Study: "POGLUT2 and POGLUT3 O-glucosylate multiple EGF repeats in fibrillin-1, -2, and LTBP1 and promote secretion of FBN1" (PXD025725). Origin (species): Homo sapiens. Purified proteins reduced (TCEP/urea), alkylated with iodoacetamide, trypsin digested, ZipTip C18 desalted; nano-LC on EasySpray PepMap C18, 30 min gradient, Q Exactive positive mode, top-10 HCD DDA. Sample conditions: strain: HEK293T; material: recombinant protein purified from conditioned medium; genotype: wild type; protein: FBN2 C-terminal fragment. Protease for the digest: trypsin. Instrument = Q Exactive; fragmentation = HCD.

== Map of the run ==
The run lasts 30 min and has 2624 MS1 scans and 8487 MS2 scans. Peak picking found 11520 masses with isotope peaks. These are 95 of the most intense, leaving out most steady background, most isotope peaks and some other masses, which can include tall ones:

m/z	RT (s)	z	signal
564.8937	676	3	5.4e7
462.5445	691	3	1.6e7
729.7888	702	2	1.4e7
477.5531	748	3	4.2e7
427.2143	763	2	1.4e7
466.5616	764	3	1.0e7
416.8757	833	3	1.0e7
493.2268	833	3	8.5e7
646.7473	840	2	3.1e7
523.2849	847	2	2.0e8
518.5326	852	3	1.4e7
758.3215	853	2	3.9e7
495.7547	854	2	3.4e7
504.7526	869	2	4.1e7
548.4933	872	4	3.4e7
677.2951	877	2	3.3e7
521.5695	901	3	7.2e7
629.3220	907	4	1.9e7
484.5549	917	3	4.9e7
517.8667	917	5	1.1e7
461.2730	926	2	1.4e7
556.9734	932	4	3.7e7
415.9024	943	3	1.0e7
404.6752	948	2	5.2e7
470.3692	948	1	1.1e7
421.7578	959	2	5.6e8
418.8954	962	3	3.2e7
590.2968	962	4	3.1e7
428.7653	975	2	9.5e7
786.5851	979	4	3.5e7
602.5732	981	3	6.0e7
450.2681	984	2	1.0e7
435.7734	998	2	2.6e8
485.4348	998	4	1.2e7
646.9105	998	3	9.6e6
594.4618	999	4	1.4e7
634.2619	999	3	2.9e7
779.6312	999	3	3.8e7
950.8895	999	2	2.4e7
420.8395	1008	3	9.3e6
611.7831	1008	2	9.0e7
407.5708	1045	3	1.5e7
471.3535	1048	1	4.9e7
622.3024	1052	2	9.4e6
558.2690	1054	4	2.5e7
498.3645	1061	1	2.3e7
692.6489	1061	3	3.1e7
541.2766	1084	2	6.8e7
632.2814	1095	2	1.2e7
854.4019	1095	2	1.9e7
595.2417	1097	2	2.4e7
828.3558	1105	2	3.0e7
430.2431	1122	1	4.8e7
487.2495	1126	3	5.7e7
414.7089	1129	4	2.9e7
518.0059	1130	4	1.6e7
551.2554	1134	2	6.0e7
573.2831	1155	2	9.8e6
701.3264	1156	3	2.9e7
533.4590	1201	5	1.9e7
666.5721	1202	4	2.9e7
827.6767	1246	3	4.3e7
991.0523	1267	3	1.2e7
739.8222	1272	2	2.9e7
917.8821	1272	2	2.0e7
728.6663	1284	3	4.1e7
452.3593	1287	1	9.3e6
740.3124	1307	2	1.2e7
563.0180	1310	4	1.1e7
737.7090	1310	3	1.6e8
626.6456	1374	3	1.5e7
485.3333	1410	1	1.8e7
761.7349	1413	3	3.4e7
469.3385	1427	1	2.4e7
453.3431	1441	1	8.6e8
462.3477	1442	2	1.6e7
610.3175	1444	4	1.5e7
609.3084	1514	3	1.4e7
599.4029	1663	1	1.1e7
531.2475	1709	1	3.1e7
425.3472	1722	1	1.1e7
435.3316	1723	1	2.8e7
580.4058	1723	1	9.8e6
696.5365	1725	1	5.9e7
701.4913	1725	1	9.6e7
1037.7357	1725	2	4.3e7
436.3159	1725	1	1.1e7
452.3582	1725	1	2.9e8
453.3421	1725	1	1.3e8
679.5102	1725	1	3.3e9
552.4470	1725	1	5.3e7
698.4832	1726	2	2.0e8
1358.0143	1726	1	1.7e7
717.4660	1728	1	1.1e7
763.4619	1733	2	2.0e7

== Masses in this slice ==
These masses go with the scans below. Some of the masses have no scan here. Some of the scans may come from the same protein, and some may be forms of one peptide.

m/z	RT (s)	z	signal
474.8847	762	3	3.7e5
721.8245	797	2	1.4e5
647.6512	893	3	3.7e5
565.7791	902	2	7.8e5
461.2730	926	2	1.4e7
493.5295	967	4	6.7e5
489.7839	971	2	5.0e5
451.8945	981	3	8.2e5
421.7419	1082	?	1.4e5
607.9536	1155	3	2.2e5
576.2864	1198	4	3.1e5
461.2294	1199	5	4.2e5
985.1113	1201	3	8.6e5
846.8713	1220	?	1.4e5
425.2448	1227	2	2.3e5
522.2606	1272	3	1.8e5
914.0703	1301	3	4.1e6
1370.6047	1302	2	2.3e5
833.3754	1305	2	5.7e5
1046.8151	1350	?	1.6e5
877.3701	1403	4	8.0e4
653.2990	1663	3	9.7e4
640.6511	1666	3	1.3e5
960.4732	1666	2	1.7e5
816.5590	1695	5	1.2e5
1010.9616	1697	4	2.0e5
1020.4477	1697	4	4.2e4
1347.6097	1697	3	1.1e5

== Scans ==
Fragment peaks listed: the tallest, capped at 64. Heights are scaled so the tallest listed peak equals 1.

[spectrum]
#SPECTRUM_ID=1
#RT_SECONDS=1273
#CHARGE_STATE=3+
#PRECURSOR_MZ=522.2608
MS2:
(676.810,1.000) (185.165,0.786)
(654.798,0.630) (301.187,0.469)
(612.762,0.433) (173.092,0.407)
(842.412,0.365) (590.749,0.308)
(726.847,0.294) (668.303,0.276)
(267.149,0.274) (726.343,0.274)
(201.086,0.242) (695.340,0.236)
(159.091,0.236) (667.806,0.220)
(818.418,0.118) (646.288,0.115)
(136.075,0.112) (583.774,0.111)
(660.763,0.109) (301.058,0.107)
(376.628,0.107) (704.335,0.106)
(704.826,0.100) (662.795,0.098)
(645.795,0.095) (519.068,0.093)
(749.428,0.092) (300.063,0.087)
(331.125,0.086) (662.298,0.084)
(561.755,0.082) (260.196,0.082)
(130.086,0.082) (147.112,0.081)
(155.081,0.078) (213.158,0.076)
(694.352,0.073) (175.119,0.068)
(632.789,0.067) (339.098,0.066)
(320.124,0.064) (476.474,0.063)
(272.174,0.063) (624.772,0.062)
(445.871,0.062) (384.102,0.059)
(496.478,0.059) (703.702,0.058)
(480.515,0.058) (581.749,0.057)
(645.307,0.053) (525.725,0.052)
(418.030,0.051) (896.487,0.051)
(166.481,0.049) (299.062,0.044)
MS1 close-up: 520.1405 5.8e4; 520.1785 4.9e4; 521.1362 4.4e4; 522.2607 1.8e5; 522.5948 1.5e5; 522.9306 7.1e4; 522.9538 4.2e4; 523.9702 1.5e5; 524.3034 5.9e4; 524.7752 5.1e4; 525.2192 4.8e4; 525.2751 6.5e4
Top hit: no confident match

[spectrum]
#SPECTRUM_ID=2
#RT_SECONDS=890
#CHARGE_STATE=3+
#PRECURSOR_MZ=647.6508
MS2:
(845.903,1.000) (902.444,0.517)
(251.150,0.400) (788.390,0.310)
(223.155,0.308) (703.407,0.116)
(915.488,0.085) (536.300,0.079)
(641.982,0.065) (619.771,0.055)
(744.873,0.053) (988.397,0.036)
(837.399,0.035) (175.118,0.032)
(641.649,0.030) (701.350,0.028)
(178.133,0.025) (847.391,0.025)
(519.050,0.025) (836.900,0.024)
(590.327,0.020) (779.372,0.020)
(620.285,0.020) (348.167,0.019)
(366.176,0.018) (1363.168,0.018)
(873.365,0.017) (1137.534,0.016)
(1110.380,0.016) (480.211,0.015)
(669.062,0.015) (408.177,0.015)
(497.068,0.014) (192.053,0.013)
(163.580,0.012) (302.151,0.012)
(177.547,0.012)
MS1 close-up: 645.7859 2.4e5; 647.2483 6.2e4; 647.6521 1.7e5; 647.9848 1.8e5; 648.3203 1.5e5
Top hit: HLDSSSNERPDISSIQR
Confidence: 0.99
Source protein: Cytosolic purine 5'-nucleotidase (NT5C2, P49902)
Peak assignments: 175.118 y1 | 223.155 a2 | 251.150 b2 | 348.167 b3-H2O | 366.176 b3 | 536.300 y9++ | 590.327 y5 | 619.771 b11++ | 641.649 precursor-H2O+++ | 641.982 precursor-NH3+++ | 701.350 y12++ | 703.407 y6 | 744.873 y13++ | 779.372 y14-H2O++ | 788.390 y14++ | 836.900 y15-H2O++ | 837.399 y15-NH3++ | 845.903 y15++ | 902.444 y16++ | 915.488 y8

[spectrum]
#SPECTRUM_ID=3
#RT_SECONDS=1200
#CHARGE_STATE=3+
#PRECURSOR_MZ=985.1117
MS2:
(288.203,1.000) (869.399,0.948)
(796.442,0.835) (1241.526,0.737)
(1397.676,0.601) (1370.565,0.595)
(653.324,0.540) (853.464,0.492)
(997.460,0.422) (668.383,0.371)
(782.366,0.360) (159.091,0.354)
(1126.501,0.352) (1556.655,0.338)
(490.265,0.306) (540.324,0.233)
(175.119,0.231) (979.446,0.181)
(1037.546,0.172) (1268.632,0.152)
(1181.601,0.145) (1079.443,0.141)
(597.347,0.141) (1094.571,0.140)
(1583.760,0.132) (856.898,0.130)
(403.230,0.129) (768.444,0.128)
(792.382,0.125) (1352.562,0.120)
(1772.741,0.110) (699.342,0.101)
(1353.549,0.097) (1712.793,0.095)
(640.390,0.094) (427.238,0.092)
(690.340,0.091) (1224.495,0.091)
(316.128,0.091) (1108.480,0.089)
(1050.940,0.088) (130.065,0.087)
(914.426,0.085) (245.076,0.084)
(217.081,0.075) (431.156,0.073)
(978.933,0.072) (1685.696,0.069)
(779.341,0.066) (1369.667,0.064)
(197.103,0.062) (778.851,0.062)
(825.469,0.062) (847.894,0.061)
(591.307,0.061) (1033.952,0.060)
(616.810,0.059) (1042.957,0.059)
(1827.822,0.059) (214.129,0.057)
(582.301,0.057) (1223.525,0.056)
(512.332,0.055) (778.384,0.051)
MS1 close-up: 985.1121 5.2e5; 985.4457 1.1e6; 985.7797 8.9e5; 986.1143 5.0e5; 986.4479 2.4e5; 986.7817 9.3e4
Top hit: GRVGGLGAQGPSGSSEWEDEQSEYSDIR
Confidence: 0.99
Source protein: Stanniocalcin-2 (STC2, O76061)
Peak assignments: 159.091 imm. W | 175.119 y1 | 197.103 b2-NH3 | 214.129 b2 | 217.081 int. SE | 245.076 int. ED | 288.203 y2 | 316.128 int. EW | 403.230 y3 | 427.238 b5 | 431.156 int. WED | 490.265 y4 | 512.332 a6 | 540.324 b6 | 582.301 b14-H2O++ | 591.307 b14++ | 597.347 b7 | 640.390 a8 | 653.324 y5 | 668.383 b8 | 690.340 b16-H2O++ | 699.342 b16++ | 768.444 a9 | 782.366 y6 | 792.382 b17++ | 796.442 b9 | 825.469 a10 | 847.894 b18-H2O++ | 853.464 b10 | 856.898 b18++ | 869.399 y7 | 914.426 b19++ | 978.933 b20++ | 979.446 precursor-NH3+++ | 997.460 y8 | 1033.952 b21-H2O++ | 1037.546 b12 | 1042.957 b21++ | 1050.940 y18++ | 1079.443 y19++ | 1094.571 b13 | 1108.480 y9-H2O | 1126.501 y9 | 1181.601 b14 | 1223.525 y10-H2O | 1224.495 y10-NH3 | 1241.526 y10 | 1268.632 b15 | 1352.562 y11-H2O | 1353.549 y11-NH3 | 1370.565 y11 | 1397.676 b16 | 1556.655 y12 | 1583.760 b17 | 1685.696 y13 | 1712.793 b18 | 1772.741 y14 | 1827.822 b19

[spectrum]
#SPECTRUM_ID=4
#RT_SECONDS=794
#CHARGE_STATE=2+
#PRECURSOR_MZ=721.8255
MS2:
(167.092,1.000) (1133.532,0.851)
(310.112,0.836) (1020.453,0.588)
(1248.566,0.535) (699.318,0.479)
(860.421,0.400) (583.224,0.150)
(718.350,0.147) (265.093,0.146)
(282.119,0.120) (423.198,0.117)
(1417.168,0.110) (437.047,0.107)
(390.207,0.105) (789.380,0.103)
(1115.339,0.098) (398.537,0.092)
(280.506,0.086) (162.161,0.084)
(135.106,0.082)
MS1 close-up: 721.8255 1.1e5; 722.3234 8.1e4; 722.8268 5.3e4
Top hit: (cam)-HDLC(cam)AAAQENTR
Confidence: 0.60
Lower-ranked matches: H(cam)DLC(cam)AAAQENTR (confidence 0.30)
The fragments leave the site open.
Source protein: Stanniocalcin-2 (STC2, O76061)
Peak assignments for the leading candidate: 167.092 a1 | 282.119 a2 | 310.112 b2 | 390.207 y3 | 423.198 b3 | 583.224 b4 | 718.350 y6 | 789.380 y7 | 860.421 y8 | 1020.453 y9 | 1133.532 y10 | 1248.566 y11

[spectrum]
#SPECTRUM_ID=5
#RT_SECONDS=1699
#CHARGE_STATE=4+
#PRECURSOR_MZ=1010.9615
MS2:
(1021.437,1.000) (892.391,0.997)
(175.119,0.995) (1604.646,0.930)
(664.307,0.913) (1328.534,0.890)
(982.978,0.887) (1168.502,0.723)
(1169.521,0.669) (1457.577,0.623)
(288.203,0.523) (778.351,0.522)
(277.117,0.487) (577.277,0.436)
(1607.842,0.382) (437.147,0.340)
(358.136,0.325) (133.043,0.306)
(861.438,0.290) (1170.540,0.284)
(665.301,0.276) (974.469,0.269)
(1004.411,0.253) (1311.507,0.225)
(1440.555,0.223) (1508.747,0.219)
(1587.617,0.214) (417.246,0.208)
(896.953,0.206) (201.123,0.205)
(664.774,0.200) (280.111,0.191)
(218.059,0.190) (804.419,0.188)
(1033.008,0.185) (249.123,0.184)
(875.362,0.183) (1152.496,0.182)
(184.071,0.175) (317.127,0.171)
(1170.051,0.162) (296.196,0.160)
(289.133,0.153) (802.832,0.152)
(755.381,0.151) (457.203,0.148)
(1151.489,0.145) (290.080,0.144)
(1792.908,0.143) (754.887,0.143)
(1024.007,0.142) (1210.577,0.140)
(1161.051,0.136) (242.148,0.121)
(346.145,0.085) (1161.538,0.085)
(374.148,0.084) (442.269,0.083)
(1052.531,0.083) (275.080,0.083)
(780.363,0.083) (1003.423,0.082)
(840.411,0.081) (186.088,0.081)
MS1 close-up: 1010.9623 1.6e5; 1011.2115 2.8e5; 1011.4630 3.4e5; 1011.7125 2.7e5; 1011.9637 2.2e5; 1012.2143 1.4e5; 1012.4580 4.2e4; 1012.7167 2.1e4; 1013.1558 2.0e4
Top hit: LSLQNTAEIQHC(cam)LVNAGDVGC(cam)GVFEC(cam)FENNSC(cam)EIR
Confidence: 0.90
Source protein: Stanniocalcin-2 (STC2, O76061)
Peak assignments: 133.043 imm. C(cam) | 175.119 y1 | 186.088 int. NA | 201.123 b2 | 218.059 int. GC(cam) | 242.148 int. LQ | 249.123 int. FE-CO | 275.080 int. GC(cam)G | 277.117 int. FE | 288.203 y2 | 290.080 int. EC(cam) | 296.196 b3-H2O | 317.127 int. VGC(cam) | 358.136 int. ENN | 374.148 int. VGC(cam)G | 417.246 y3 | 437.147 int. FEC(cam) | 442.269 b4 | 577.277 y4 | 664.307 y5 | 664.774 y10++ | 754.887 b13++ | 778.351 y6 | 802.832 y12++ | 804.419 b14++ | 840.411 b8-NH3 | 861.438 b15++ | 875.362 y7-NH3 | 892.391 y7 | 896.953 b16++ | 974.469 b18-NH3++ | 982.978 b18++ | 1003.423 y8-H2O | 1004.411 y8-NH3 | 1021.437 y8 | 1024.007 b19-NH3++ | 1151.489 y9-NH3 | 1152.496 y9-NH3 iso1 | 1161.051 b22-NH3++ | 1168.502 y9 | 1210.577 b23-NH3++ | 1311.507 y10-NH3 | 1328.534 y10 | 1440.555 y11-NH3 | 1457.577 y11 | 1508.747 b13 | 1587.617 y12-NH3 | 1604.646 y12 | 1607.842 b14 | 1792.908 b16

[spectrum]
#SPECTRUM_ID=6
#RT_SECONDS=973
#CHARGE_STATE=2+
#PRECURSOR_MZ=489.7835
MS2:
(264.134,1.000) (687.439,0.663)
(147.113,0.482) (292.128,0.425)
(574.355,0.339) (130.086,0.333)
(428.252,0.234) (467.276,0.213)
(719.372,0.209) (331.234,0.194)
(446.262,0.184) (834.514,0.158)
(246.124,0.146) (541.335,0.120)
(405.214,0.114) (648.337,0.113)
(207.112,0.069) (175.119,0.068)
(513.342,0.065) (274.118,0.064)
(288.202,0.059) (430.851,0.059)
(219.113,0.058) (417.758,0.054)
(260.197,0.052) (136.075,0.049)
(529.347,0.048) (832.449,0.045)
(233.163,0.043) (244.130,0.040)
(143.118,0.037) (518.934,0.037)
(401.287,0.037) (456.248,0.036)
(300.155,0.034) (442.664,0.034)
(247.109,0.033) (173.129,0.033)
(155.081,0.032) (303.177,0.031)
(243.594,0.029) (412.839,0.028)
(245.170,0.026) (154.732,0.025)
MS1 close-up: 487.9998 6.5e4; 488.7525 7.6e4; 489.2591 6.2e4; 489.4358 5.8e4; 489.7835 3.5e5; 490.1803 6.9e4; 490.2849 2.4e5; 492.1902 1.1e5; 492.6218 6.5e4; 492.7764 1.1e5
Top hit: (cam)-SFIKDALK
Confidence: 0.85
Source protein: Stanniocalcin-2 (STC2, O76061)
Peak assignments: 130.086 y1-NH3 | 147.113 y1 | 244.130 int. KD | 260.197 y2 | 264.134 a2 | 274.118 b2-H2O | 292.128 b2 | 300.155 int. DAL | 331.234 y3 | 405.214 b3 | 417.758 y7++ | 428.252 y4-H2O | 446.262 y4 | 574.355 y5 | 648.337 b5 | 687.439 y6 | 719.372 b6 | 832.449 b7 | 834.514 y7

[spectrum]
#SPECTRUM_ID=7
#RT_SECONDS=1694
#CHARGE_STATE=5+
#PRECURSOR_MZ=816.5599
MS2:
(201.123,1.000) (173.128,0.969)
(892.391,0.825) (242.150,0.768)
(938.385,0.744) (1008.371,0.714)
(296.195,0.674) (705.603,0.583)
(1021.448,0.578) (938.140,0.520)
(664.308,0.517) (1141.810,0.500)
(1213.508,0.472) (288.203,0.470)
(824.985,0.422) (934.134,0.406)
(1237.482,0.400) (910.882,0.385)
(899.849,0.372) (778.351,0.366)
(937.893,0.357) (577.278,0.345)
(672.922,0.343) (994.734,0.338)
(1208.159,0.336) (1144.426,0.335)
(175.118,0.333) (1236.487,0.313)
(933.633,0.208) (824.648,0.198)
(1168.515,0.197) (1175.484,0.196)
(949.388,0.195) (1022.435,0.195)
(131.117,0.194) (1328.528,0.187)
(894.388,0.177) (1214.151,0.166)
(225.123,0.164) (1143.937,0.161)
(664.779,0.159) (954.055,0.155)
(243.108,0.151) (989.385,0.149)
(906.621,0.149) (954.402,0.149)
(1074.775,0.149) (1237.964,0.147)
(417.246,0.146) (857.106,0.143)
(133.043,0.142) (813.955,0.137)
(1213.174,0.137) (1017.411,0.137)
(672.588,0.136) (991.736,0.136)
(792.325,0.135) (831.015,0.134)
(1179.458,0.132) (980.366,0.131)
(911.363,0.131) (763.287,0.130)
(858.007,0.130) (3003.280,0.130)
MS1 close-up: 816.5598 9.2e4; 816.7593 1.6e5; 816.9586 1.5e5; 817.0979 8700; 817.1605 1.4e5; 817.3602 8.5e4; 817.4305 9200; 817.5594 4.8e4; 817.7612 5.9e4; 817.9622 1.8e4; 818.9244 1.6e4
Against scan 5, the neutral mass is about 37.95 Da heavier. Recurring here: that scan's y4, y5, y6, y7, y8, y9, y10 and y10++.
Top hit: LSLQNTAEIQHC(cam)LVNAGDVGC(cam)GVFEC(cam)FENNSC(cam)EIR + a potassium ion in place of a proton (+37.956 Da) (site open)
Confidence: 0.90
Source protein: Stanniocalcin-2 (STC2, O76061)
Peak assignments: 133.043 imm. C(cam) | 173.128 a2 | 175.118 y1 | 201.123 b2 | 242.150 int. LQ | 243.108 int. QN | 288.203 y2 | 296.195 b3-H2O | 417.246 y3 | 577.278 y4 | 664.308 y5 | 664.779 y10++ | 778.351 y6 | 892.391 y7 | 899.849 y14++ | 1008.371 y16++ | 1021.448 y8 | 1074.775 y27+++ | 1143.937 y19++ | 1168.515 y9 | 1179.458 y20++ | 1213.174 y31+++ | 1213.508 y31+++ iso1 | 1236.487 y21++ | 1328.528 y10

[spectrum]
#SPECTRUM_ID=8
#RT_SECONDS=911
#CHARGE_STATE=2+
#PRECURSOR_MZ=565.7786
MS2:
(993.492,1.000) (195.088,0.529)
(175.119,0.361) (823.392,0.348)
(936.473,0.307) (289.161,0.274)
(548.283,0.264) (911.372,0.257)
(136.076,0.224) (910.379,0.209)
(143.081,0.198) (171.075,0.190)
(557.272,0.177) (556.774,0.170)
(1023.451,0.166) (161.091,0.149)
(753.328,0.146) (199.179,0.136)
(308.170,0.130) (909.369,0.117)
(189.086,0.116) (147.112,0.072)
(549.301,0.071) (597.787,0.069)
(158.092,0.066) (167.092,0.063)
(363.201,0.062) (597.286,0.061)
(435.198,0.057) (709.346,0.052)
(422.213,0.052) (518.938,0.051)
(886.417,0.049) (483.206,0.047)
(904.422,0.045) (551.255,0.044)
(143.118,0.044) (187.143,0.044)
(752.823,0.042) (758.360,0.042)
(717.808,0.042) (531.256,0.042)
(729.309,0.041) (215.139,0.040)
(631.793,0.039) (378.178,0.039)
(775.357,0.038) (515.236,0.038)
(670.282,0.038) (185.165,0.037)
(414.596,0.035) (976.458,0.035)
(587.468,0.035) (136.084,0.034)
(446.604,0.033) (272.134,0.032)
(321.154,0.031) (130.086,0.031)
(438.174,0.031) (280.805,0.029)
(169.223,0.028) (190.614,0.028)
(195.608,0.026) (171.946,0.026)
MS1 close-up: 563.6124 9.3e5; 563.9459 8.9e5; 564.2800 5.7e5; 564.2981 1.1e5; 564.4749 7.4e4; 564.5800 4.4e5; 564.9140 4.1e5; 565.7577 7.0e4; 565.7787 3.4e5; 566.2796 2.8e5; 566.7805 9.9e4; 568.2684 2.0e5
Top hit: HGINC(cam)FINR
Confidence: 0.99
Source protein: T-complex protein 1 subunit beta (CCT2, P78371)
Peak assignments: 158.092 y1-NH3 | 167.092 a2 | 175.119 y1 | 195.088 b2 | 272.134 y2-NH3 | 289.161 y2 | 308.170 b3 | 422.213 b4 | 556.774 precursor-H2O++ | 557.272 precursor-NH3++ | 709.346 y5 | 729.309 b6 | 823.392 y6 | 936.473 y7 | 976.458 y8-NH3 | 993.492 y8

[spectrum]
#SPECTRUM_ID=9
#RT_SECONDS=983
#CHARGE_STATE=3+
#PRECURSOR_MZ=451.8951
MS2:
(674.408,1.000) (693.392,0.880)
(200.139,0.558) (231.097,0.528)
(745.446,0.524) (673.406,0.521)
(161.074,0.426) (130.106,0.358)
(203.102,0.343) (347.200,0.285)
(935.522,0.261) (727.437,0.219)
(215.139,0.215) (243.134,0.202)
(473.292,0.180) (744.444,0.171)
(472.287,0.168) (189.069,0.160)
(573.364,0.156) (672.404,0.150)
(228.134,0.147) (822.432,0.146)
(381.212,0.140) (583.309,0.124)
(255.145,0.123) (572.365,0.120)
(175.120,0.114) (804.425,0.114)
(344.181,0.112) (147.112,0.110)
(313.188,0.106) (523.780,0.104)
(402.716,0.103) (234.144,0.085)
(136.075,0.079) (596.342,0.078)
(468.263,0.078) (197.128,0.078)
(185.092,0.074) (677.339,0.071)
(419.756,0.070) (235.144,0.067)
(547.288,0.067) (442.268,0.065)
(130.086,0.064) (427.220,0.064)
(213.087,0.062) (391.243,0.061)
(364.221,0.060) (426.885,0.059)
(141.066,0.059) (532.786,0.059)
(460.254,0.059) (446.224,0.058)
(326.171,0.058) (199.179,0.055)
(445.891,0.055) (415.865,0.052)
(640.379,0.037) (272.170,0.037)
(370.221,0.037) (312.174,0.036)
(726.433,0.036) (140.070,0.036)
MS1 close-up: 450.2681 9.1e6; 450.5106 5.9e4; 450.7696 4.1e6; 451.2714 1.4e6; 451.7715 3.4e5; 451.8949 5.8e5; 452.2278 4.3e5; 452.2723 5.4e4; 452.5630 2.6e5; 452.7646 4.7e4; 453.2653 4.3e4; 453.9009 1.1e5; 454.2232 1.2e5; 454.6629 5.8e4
Top hit: GMTELEPSKFSK
Confidence: 0.99
Source protein: Zinc transporter ZIP10 (SLC39A10, Q9ULF5)
Peak assignments: 130.086 y1-NH3 | 147.112 y1 | 161.074 a2 | 189.069 b2 | 234.144 y2 | 313.188 int. PSK | 326.171 int. TEL-H2O | 344.181 int. TEL | 347.200 y6++ | 381.212 y3 | 402.716 y7-H2O++ | 427.220 int. LEPS | 445.891 precursor-H2O+++ | 446.224 precursor-NH3+++ | 460.254 int. PSKF | 468.263 y8++ | 523.780 y9-H2O++ | 532.786 y9++ | 547.288 int. PSKFS | 583.309 y10++ | 596.342 y5 | 677.339 precursor++ | 693.392 y6 | 804.425 y7-H2O | 822.432 y7 | 935.522 y8

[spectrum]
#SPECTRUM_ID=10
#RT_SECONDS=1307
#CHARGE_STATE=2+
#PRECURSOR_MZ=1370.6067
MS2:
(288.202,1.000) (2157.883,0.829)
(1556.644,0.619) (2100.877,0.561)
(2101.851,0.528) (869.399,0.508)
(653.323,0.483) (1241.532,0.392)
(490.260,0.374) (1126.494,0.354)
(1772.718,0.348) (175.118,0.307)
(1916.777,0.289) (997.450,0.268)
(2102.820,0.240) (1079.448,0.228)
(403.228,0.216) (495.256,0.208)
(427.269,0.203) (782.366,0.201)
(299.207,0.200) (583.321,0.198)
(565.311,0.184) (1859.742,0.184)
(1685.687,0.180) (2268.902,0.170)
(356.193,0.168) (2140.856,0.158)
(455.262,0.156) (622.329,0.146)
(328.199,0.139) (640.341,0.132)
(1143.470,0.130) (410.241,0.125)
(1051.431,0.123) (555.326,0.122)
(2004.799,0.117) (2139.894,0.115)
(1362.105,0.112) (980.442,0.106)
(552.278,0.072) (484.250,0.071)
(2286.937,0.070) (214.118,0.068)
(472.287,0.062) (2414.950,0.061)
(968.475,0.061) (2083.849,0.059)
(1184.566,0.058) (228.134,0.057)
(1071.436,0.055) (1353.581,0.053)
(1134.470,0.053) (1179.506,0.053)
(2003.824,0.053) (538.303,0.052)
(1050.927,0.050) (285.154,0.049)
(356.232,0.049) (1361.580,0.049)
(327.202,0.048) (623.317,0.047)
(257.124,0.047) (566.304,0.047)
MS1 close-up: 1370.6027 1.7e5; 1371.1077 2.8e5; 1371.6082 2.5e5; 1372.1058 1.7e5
Compared with scan 3, the neutral mass is about 213.11 Da lighter. Shared peaks include scan 3's y8, y9, y10, y12, y13, y14, y18++ and y19++. Shifted by that mass: that scan's b5 to 214.118 (b3 here), b6 to 327.202 (b4 here), b8 to 455.262 (b6 here), b9 to 583.321 (b7 here), b10 to 640.341 (b8 here).
Top hit: VGGLGAQGPSGSSEWEDEQSEYSDIR
Confidence: 0.99
Source protein: Stanniocalcin-2 (STC2, O76061)
Peak assignments: 175.118 y1 | 214.118 b3 | 228.134 int. GGL | 257.124 int. GAQ | 285.154 int. GGLG | 288.202 y2 | 299.207 a4 | 327.202 b4 | 403.228 y3 | 455.262 b6 | 490.260 y4 | 555.326 a7 | 565.311 b7-H2O | 583.321 b7 | 622.329 b8-H2O | 623.317 b8-NH3 | 640.341 b8 | 653.323 y5 | 782.366 y6 | 869.399 y7 | 968.475 b12 | 980.442 y8-NH3 | 997.450 y8 | 1050.927 y18++ | 1051.431 y18++ iso1 | 1079.448 y19++ | 1126.494 y9 | 1134.470 y20-H2O++ | 1143.470 y20++ | 1184.566 b14 | 1241.532 y10 | 1361.580 precursor-H2O++ | 1556.644 y12 | 1685.687 y13 | 1772.718 y14 | 1859.742 y15 | 1916.777 y16 | 2003.824 y17 | 2083.849 y18-NH3 | 2100.877 y18 | 2139.894 y19-H2O | 2140.856 y19-NH3 | 2157.883 y19 | 2268.902 y20-NH3

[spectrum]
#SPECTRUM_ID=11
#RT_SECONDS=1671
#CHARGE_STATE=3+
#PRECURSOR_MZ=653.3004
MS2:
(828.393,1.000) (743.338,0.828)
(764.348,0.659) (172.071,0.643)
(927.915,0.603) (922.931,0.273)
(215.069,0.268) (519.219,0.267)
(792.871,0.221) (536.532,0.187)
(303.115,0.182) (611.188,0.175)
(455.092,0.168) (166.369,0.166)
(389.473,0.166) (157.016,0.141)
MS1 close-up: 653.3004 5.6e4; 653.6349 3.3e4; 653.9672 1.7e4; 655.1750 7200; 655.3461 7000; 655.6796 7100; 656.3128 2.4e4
Top hit: unassigned

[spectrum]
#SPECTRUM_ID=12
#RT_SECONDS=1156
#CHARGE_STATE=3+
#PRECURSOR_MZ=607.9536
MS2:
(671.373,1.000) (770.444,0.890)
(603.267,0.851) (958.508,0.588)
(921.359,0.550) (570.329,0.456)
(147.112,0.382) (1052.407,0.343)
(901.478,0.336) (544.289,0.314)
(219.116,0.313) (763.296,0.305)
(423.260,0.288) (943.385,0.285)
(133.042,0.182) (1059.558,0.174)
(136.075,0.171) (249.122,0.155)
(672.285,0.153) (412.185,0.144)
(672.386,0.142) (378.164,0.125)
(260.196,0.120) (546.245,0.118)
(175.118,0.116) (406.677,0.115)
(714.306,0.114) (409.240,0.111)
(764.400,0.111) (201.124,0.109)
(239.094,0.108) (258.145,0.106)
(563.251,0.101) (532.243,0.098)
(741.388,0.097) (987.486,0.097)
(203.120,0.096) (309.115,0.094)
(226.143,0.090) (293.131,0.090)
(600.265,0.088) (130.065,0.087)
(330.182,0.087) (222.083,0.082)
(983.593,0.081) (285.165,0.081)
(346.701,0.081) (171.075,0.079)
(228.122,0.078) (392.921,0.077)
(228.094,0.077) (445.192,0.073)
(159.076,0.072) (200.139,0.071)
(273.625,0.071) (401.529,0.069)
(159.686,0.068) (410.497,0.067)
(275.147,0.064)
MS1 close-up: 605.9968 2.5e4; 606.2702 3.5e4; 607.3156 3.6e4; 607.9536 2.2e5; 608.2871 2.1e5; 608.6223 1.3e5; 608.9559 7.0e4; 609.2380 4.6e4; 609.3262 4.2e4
Top hit: RQC(cam)TGC(cam)TGMVTFYIK
Confidence: 0.99
Source protein: Cystathionine gamma-lyase (CTH, P32929)
Peak assignments: 133.042 imm. C(cam) | 136.075 imm. Y | 147.112 y1 | 159.076 int. TG | 201.124 int. VT | 249.122 int. TF | 260.196 y2 | 273.625 b4++ | 285.165 b2 | 293.131 b5-H2O++ | 412.185 int. TFY | 423.260 y3 | 445.192 b3 | 546.245 b4 | 570.329 y4 | 603.267 b5 | 671.373 y5 | 763.296 b6 | 770.444 y6 | 901.478 y7 | 921.359 b8 | 958.508 y8 | 1052.407 b9 | 1059.558 y9

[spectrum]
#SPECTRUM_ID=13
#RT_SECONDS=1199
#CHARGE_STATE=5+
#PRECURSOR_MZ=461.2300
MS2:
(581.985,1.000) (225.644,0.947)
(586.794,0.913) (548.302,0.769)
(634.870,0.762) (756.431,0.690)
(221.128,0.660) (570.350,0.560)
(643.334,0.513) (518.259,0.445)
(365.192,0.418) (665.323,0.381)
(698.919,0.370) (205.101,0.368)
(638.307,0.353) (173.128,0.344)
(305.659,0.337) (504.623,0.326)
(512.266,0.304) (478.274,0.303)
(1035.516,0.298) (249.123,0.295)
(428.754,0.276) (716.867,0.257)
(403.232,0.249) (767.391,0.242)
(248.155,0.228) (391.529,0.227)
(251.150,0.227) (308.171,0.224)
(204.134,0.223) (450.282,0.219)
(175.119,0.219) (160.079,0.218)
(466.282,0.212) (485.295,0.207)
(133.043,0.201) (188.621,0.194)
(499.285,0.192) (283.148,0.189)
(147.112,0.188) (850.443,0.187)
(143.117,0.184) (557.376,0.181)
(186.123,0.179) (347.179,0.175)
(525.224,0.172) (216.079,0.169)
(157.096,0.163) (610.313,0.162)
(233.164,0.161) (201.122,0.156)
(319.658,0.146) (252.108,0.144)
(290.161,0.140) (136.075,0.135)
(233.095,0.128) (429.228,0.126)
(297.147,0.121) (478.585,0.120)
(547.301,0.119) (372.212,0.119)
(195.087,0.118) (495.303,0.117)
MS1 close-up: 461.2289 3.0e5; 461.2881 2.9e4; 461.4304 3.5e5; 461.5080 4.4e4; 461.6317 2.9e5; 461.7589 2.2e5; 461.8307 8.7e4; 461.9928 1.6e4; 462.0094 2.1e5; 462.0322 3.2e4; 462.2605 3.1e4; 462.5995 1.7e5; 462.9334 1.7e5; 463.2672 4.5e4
Top hit: GLHGIC(cam)MTFLHNAGKFDAQGK
Confidence: 0.99
Source protein: Stanniocalcin-2 (STC2, O76061)
Peak assignments: 133.043 imm. C(cam) | 143.117 a2 | 147.112 y1 | 186.123 y2-H2O | 204.134 y2 | 290.161 b3-H2O | 308.171 b3 | 319.658 b6++ | 347.179 b4-H2O | 365.192 b4 | 391.529 y11+++ | 403.232 y4 | 429.228 y12+++ | 450.282 a5 | 478.274 b5 | 518.259 y5 | 586.794 y11++ | 610.313 a6 | 638.307 b6 | 643.334 y12++ | 665.323 y6 | 716.867 y13++ | 767.391 y14++ | 850.443 y8 | 1035.516 y10

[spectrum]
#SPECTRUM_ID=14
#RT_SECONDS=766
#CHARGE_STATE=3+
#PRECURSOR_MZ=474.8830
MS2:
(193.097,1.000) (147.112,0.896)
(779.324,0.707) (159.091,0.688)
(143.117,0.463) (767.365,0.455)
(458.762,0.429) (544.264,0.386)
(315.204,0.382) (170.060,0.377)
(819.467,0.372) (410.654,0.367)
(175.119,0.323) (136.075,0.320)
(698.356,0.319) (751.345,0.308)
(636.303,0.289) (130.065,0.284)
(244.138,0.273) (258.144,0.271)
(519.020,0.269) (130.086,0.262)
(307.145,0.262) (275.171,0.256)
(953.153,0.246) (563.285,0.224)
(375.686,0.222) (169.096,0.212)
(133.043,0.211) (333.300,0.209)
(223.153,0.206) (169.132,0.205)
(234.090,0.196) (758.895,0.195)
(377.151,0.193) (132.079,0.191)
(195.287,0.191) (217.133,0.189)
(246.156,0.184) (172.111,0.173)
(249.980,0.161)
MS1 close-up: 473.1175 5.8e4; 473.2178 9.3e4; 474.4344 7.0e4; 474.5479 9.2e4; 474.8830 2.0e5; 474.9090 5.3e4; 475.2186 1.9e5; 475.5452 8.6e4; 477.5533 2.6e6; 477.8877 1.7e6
Top hit: no confident match

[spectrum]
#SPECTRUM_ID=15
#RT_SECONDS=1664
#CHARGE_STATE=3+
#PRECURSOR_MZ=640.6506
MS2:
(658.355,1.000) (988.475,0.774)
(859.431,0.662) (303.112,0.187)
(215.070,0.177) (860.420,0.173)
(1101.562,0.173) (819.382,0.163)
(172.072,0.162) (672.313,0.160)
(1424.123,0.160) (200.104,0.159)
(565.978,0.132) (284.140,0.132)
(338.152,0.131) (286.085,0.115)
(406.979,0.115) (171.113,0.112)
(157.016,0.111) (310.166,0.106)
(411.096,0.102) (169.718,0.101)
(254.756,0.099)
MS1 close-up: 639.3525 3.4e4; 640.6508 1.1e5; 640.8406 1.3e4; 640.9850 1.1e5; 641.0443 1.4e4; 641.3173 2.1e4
Top hit: NGMAVAQFLESNPWVEK
Confidence: 0.90
Source protein: Cystathionine gamma-lyase (CTH, P32929)
Peak assignments: 171.113 int. AV | 172.072 b2 | 200.104 int. AQ | 284.140 int. PW | 286.085 b3-NH3 | 303.112 b3 | 658.355 y5 | 672.313 b7 | 819.382 b8 | 859.431 y7 | 988.475 y8 | 1101.562 y9

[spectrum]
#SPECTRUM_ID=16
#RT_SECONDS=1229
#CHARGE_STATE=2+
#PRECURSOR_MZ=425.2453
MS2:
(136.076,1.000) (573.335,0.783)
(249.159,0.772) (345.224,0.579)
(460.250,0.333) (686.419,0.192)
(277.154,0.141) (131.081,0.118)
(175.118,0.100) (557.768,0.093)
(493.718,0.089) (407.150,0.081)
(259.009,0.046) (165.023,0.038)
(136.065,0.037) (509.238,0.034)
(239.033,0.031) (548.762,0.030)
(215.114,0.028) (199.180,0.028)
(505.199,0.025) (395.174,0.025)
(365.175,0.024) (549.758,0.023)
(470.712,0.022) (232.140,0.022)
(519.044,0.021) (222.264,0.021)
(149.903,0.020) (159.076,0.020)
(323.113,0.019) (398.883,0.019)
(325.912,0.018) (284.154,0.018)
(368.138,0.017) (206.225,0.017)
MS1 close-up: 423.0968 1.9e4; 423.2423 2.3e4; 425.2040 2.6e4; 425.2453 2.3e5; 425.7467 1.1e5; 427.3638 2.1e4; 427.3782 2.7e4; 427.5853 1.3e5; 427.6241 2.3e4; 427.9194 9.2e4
Top hit: YLIAVDR
Confidence: 0.90
Source protein: N6-Methyl-AMP deaminase (MAPDA, Q6DHV7)
Peak assignments: 136.076 imm. Y | 175.118 y1 | 249.159 a2 | 277.154 b2 | 460.250 y4 | 573.335 y5 | 686.419 y6

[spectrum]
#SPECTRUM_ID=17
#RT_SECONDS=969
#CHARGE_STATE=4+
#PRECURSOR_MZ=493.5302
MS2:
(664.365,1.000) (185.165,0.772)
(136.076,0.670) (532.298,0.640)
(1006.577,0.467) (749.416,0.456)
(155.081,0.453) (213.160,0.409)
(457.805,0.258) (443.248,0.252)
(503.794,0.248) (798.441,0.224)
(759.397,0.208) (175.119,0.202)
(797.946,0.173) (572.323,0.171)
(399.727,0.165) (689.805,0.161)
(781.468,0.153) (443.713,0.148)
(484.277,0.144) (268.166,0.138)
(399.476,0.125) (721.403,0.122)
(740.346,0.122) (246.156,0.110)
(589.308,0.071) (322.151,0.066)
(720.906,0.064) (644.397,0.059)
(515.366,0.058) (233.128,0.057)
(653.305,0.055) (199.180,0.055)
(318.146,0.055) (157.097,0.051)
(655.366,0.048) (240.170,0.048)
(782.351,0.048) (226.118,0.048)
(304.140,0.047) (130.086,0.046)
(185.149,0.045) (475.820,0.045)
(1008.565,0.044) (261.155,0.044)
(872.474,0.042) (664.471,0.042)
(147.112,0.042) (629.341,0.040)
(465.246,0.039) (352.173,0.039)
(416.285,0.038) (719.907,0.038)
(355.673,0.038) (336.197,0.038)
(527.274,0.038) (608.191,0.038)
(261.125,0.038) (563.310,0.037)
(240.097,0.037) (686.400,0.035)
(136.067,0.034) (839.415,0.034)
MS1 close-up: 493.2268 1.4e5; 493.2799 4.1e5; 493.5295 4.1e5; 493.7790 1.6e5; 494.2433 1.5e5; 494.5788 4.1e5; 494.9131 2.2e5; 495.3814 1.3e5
Top hit: VIYPGLPSHPQHELVKR picked at isotope +1
Confidence: 0.99
Source protein: Cystathionine gamma-lyase (CTH, P32929)
Peak assignments: 136.076 imm. Y | 155.081 int. PG | 175.119 y1 | 185.165 a2 | 213.160 b2 | 226.118 int. PQ | 233.128 int. YP-CO | 261.125 int. YP | 268.166 int. PGL | 304.140 int. PSH-H2O | 318.146 int. YPG | 322.151 int. PSH | 336.197 y8+++ | 399.476 y14++++ | 399.727 y14++++ iso1 | 443.248 y11+++ | 503.794 y8++ | 515.366 y4 | 532.298 y14+++ | 572.323 y9++ | 589.308 int. PGLPSH | 664.365 y11++ | 720.906 y12++ | 721.403 y12++ iso1 | 749.416 y13++ | 781.468 y6 | 797.946 y14++ | 798.441 y14++ iso1 | 1006.577 y8

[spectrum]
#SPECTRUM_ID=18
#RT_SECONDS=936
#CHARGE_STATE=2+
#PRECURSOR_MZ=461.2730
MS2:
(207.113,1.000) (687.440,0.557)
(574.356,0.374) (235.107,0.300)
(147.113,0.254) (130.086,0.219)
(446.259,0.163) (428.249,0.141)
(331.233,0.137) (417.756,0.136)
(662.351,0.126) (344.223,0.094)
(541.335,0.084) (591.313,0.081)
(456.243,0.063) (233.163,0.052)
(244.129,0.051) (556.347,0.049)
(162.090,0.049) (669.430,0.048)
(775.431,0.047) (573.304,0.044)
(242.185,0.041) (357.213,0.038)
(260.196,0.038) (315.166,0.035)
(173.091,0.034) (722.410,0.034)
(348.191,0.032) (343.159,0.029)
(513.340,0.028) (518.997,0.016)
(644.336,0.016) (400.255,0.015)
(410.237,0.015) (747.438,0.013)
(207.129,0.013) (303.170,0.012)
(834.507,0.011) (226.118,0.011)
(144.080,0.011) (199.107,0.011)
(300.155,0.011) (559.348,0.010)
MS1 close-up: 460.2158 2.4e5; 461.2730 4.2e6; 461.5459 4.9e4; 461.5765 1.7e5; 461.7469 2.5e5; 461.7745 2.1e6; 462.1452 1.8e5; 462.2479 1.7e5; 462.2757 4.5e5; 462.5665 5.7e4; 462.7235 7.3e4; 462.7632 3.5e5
Relative to scan 6, this peptide measures about 57.02 Da lighter. Shared peaks include that scan's y1, y2, y3, y4, y5, y6, y7 and y7++. Shifted by that mass: that scan's b2 to 235.107, b3 to 348.191, b5 to 591.313, b6 to 662.351, b7 to 775.431.
Top hit: SFIKDALK
Confidence: 0.99
Source protein: Stanniocalcin-2 (STC2, O76061)
Peak assignments: 130.086 y1-NH3 | 147.113 y1 | 207.113 a2 | 235.107 b2 | 242.185 y2-H2O | 244.129 int. KD | 260.196 y2 | 300.155 int. DAL | 315.166 int. KDA | 331.233 y3 | 344.223 y6++ | 348.191 b3 | 357.213 int. IKD | 417.756 y7++ | 428.249 y4-H2O | 446.259 y4 | 556.347 y5-H2O | 573.304 b5-H2O | 574.356 y5 | 591.313 b5 | 644.336 b6-H2O | 662.351 b6 | 669.430 y6-H2O | 687.440 y6 | 747.438 a7 | 775.431 b7 | 834.507 y7

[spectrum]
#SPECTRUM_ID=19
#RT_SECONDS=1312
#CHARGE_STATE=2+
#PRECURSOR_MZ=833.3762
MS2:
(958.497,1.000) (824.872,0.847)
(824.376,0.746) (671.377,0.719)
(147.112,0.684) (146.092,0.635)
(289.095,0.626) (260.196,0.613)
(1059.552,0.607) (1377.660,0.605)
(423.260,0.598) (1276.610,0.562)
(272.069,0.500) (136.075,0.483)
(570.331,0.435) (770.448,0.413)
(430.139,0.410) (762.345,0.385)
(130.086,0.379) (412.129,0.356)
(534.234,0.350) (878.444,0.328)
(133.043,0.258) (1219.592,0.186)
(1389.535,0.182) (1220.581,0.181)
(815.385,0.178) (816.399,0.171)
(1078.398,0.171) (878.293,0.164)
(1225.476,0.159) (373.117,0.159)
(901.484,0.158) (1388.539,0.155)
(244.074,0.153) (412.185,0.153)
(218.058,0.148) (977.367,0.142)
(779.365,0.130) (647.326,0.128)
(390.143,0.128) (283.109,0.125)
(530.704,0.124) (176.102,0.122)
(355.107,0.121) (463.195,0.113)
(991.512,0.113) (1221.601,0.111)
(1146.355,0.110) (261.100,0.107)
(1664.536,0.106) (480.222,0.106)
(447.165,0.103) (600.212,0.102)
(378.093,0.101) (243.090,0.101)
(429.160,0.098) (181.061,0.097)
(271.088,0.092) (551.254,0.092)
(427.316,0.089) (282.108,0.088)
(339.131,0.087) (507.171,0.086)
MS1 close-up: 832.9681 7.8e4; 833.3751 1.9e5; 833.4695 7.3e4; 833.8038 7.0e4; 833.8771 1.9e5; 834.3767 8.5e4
Compared with scan 12, this peptide measures about 156.10 Da lighter. Recurring here: that scan's y2, y3, y4, y5, y6, y7, y8 and y9. Moved by the same mass: scan 12's b3 to 289.095 (b2 here), b4 to 390.143 (b3 here), b5 to 447.165 (b4 here).
Top hit: QC(cam)TGC(cam)TGMVTFYIK
Confidence: 0.99
Source protein: Cystathionine gamma-lyase (CTH, P32929)
Peak assignments: 130.086 y1-NH3 | 133.043 imm. C(cam) | 136.075 imm. Y | 147.112 y1 | 218.058 int. GC(cam) | 260.196 y2 | 261.100 a2 | 271.088 b2-H2O | 272.069 b2-NH3 | 289.095 b2 | 373.117 b3-NH3 | 390.143 b3 | 412.185 int. TFY | 423.260 y3 | 429.160 b4-H2O | 430.139 b4-NH3 | 447.165 b4 | 570.331 y4 | 671.377 y5 | 770.448 y6 | 824.376 precursor-H2O++ | 824.872 precursor-NH3++ | 878.293 b8-H2O | 901.484 y7 | 958.497 y8 | 977.367 b9-H2O | 1059.552 y9 | 1078.398 b10-H2O | 1219.592 y10 | 1225.476 b11-H2O | 1276.610 y11 | 1377.660 y12 | 1388.539 b12-H2O | 1389.535 b12-NH3

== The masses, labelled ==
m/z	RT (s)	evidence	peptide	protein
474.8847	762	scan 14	unknown	-
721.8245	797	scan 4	(cam)-HDLC(cam)AAAQENTR (site uncertain)	STC2
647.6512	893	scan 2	HLDSSSNERPDISSIQR	NT5C2
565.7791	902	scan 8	HGINC(cam)FINR	CCT2
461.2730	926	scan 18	SFIKDALK	STC2
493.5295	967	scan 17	VIYPGLPSHPQHELVKR picked at isotope +1	CTH
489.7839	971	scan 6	(cam)-SFIKDALK	STC2
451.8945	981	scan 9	GMTELEPSKFSK	SLC39A10
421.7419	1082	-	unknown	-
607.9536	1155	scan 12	RQC(cam)TGC(cam)TGMVTFYIK	CTH
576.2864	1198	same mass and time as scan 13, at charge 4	GLHGIC(cam)MTFLHNAGKFDAQGK	STC2
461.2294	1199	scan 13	GLHGIC(cam)MTFLHNAGKFDAQGK	STC2
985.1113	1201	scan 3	GRVGGLGAQGPSGSSEWEDEQSEYSDIR	STC2
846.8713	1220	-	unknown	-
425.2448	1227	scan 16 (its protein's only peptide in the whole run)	YLIAVDR	MAPDA (rests on one peptide)
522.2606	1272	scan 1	unknown	-
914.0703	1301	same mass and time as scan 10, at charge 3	VGGLGAQGPSGSSEWEDEQSEYSDIR	STC2
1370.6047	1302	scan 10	VGGLGAQGPSGSSEWEDEQSEYSDIR	STC2
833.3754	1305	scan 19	QC(cam)TGC(cam)TGMVTFYIK	CTH
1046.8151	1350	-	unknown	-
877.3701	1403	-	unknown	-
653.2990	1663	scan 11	unknown	-
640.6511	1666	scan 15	NGMAVAQFLESNPWVEK	CTH
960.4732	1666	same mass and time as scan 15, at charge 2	NGMAVAQFLESNPWVEK	CTH
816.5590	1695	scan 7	LSLQNTAEIQHC(cam)LVNAGDVGC(cam)GVFEC(cam)FENNSC(cam)EIR + a potassium ion in place of a proton (+37.956 Da) (site open)	STC2
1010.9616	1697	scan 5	LSLQNTAEIQHC(cam)LVNAGDVGC(cam)GVFEC(cam)FENNSC(cam)EIR	STC2
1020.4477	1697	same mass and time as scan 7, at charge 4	LSLQNTAEIQHC(cam)LVNAGDVGC(cam)GVFEC(cam)FENNSC(cam)EIR with a potassium ion in place of a proton (+37.956 Da) (unlocalised)	STC2
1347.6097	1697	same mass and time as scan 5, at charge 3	LSLQNTAEIQHC(cam)LVNAGDVGC(cam)GVFEC(cam)FENNSC(cam)EIR	STC2

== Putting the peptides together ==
- Scans 3, 4, 5, 6, 7, 10, 13 and 18: 6 peptides of Stanniocalcin-2 (STC2, O76061). These scans cover residues 45-108, 143-154 and 274-301 of its 302 residues.
- Scans 12, 15, 17 and 19: 4 peptides of Cystathionine gamma-lyase (CTH, P32929). These scans cover residues 272-319 of its 405 residues.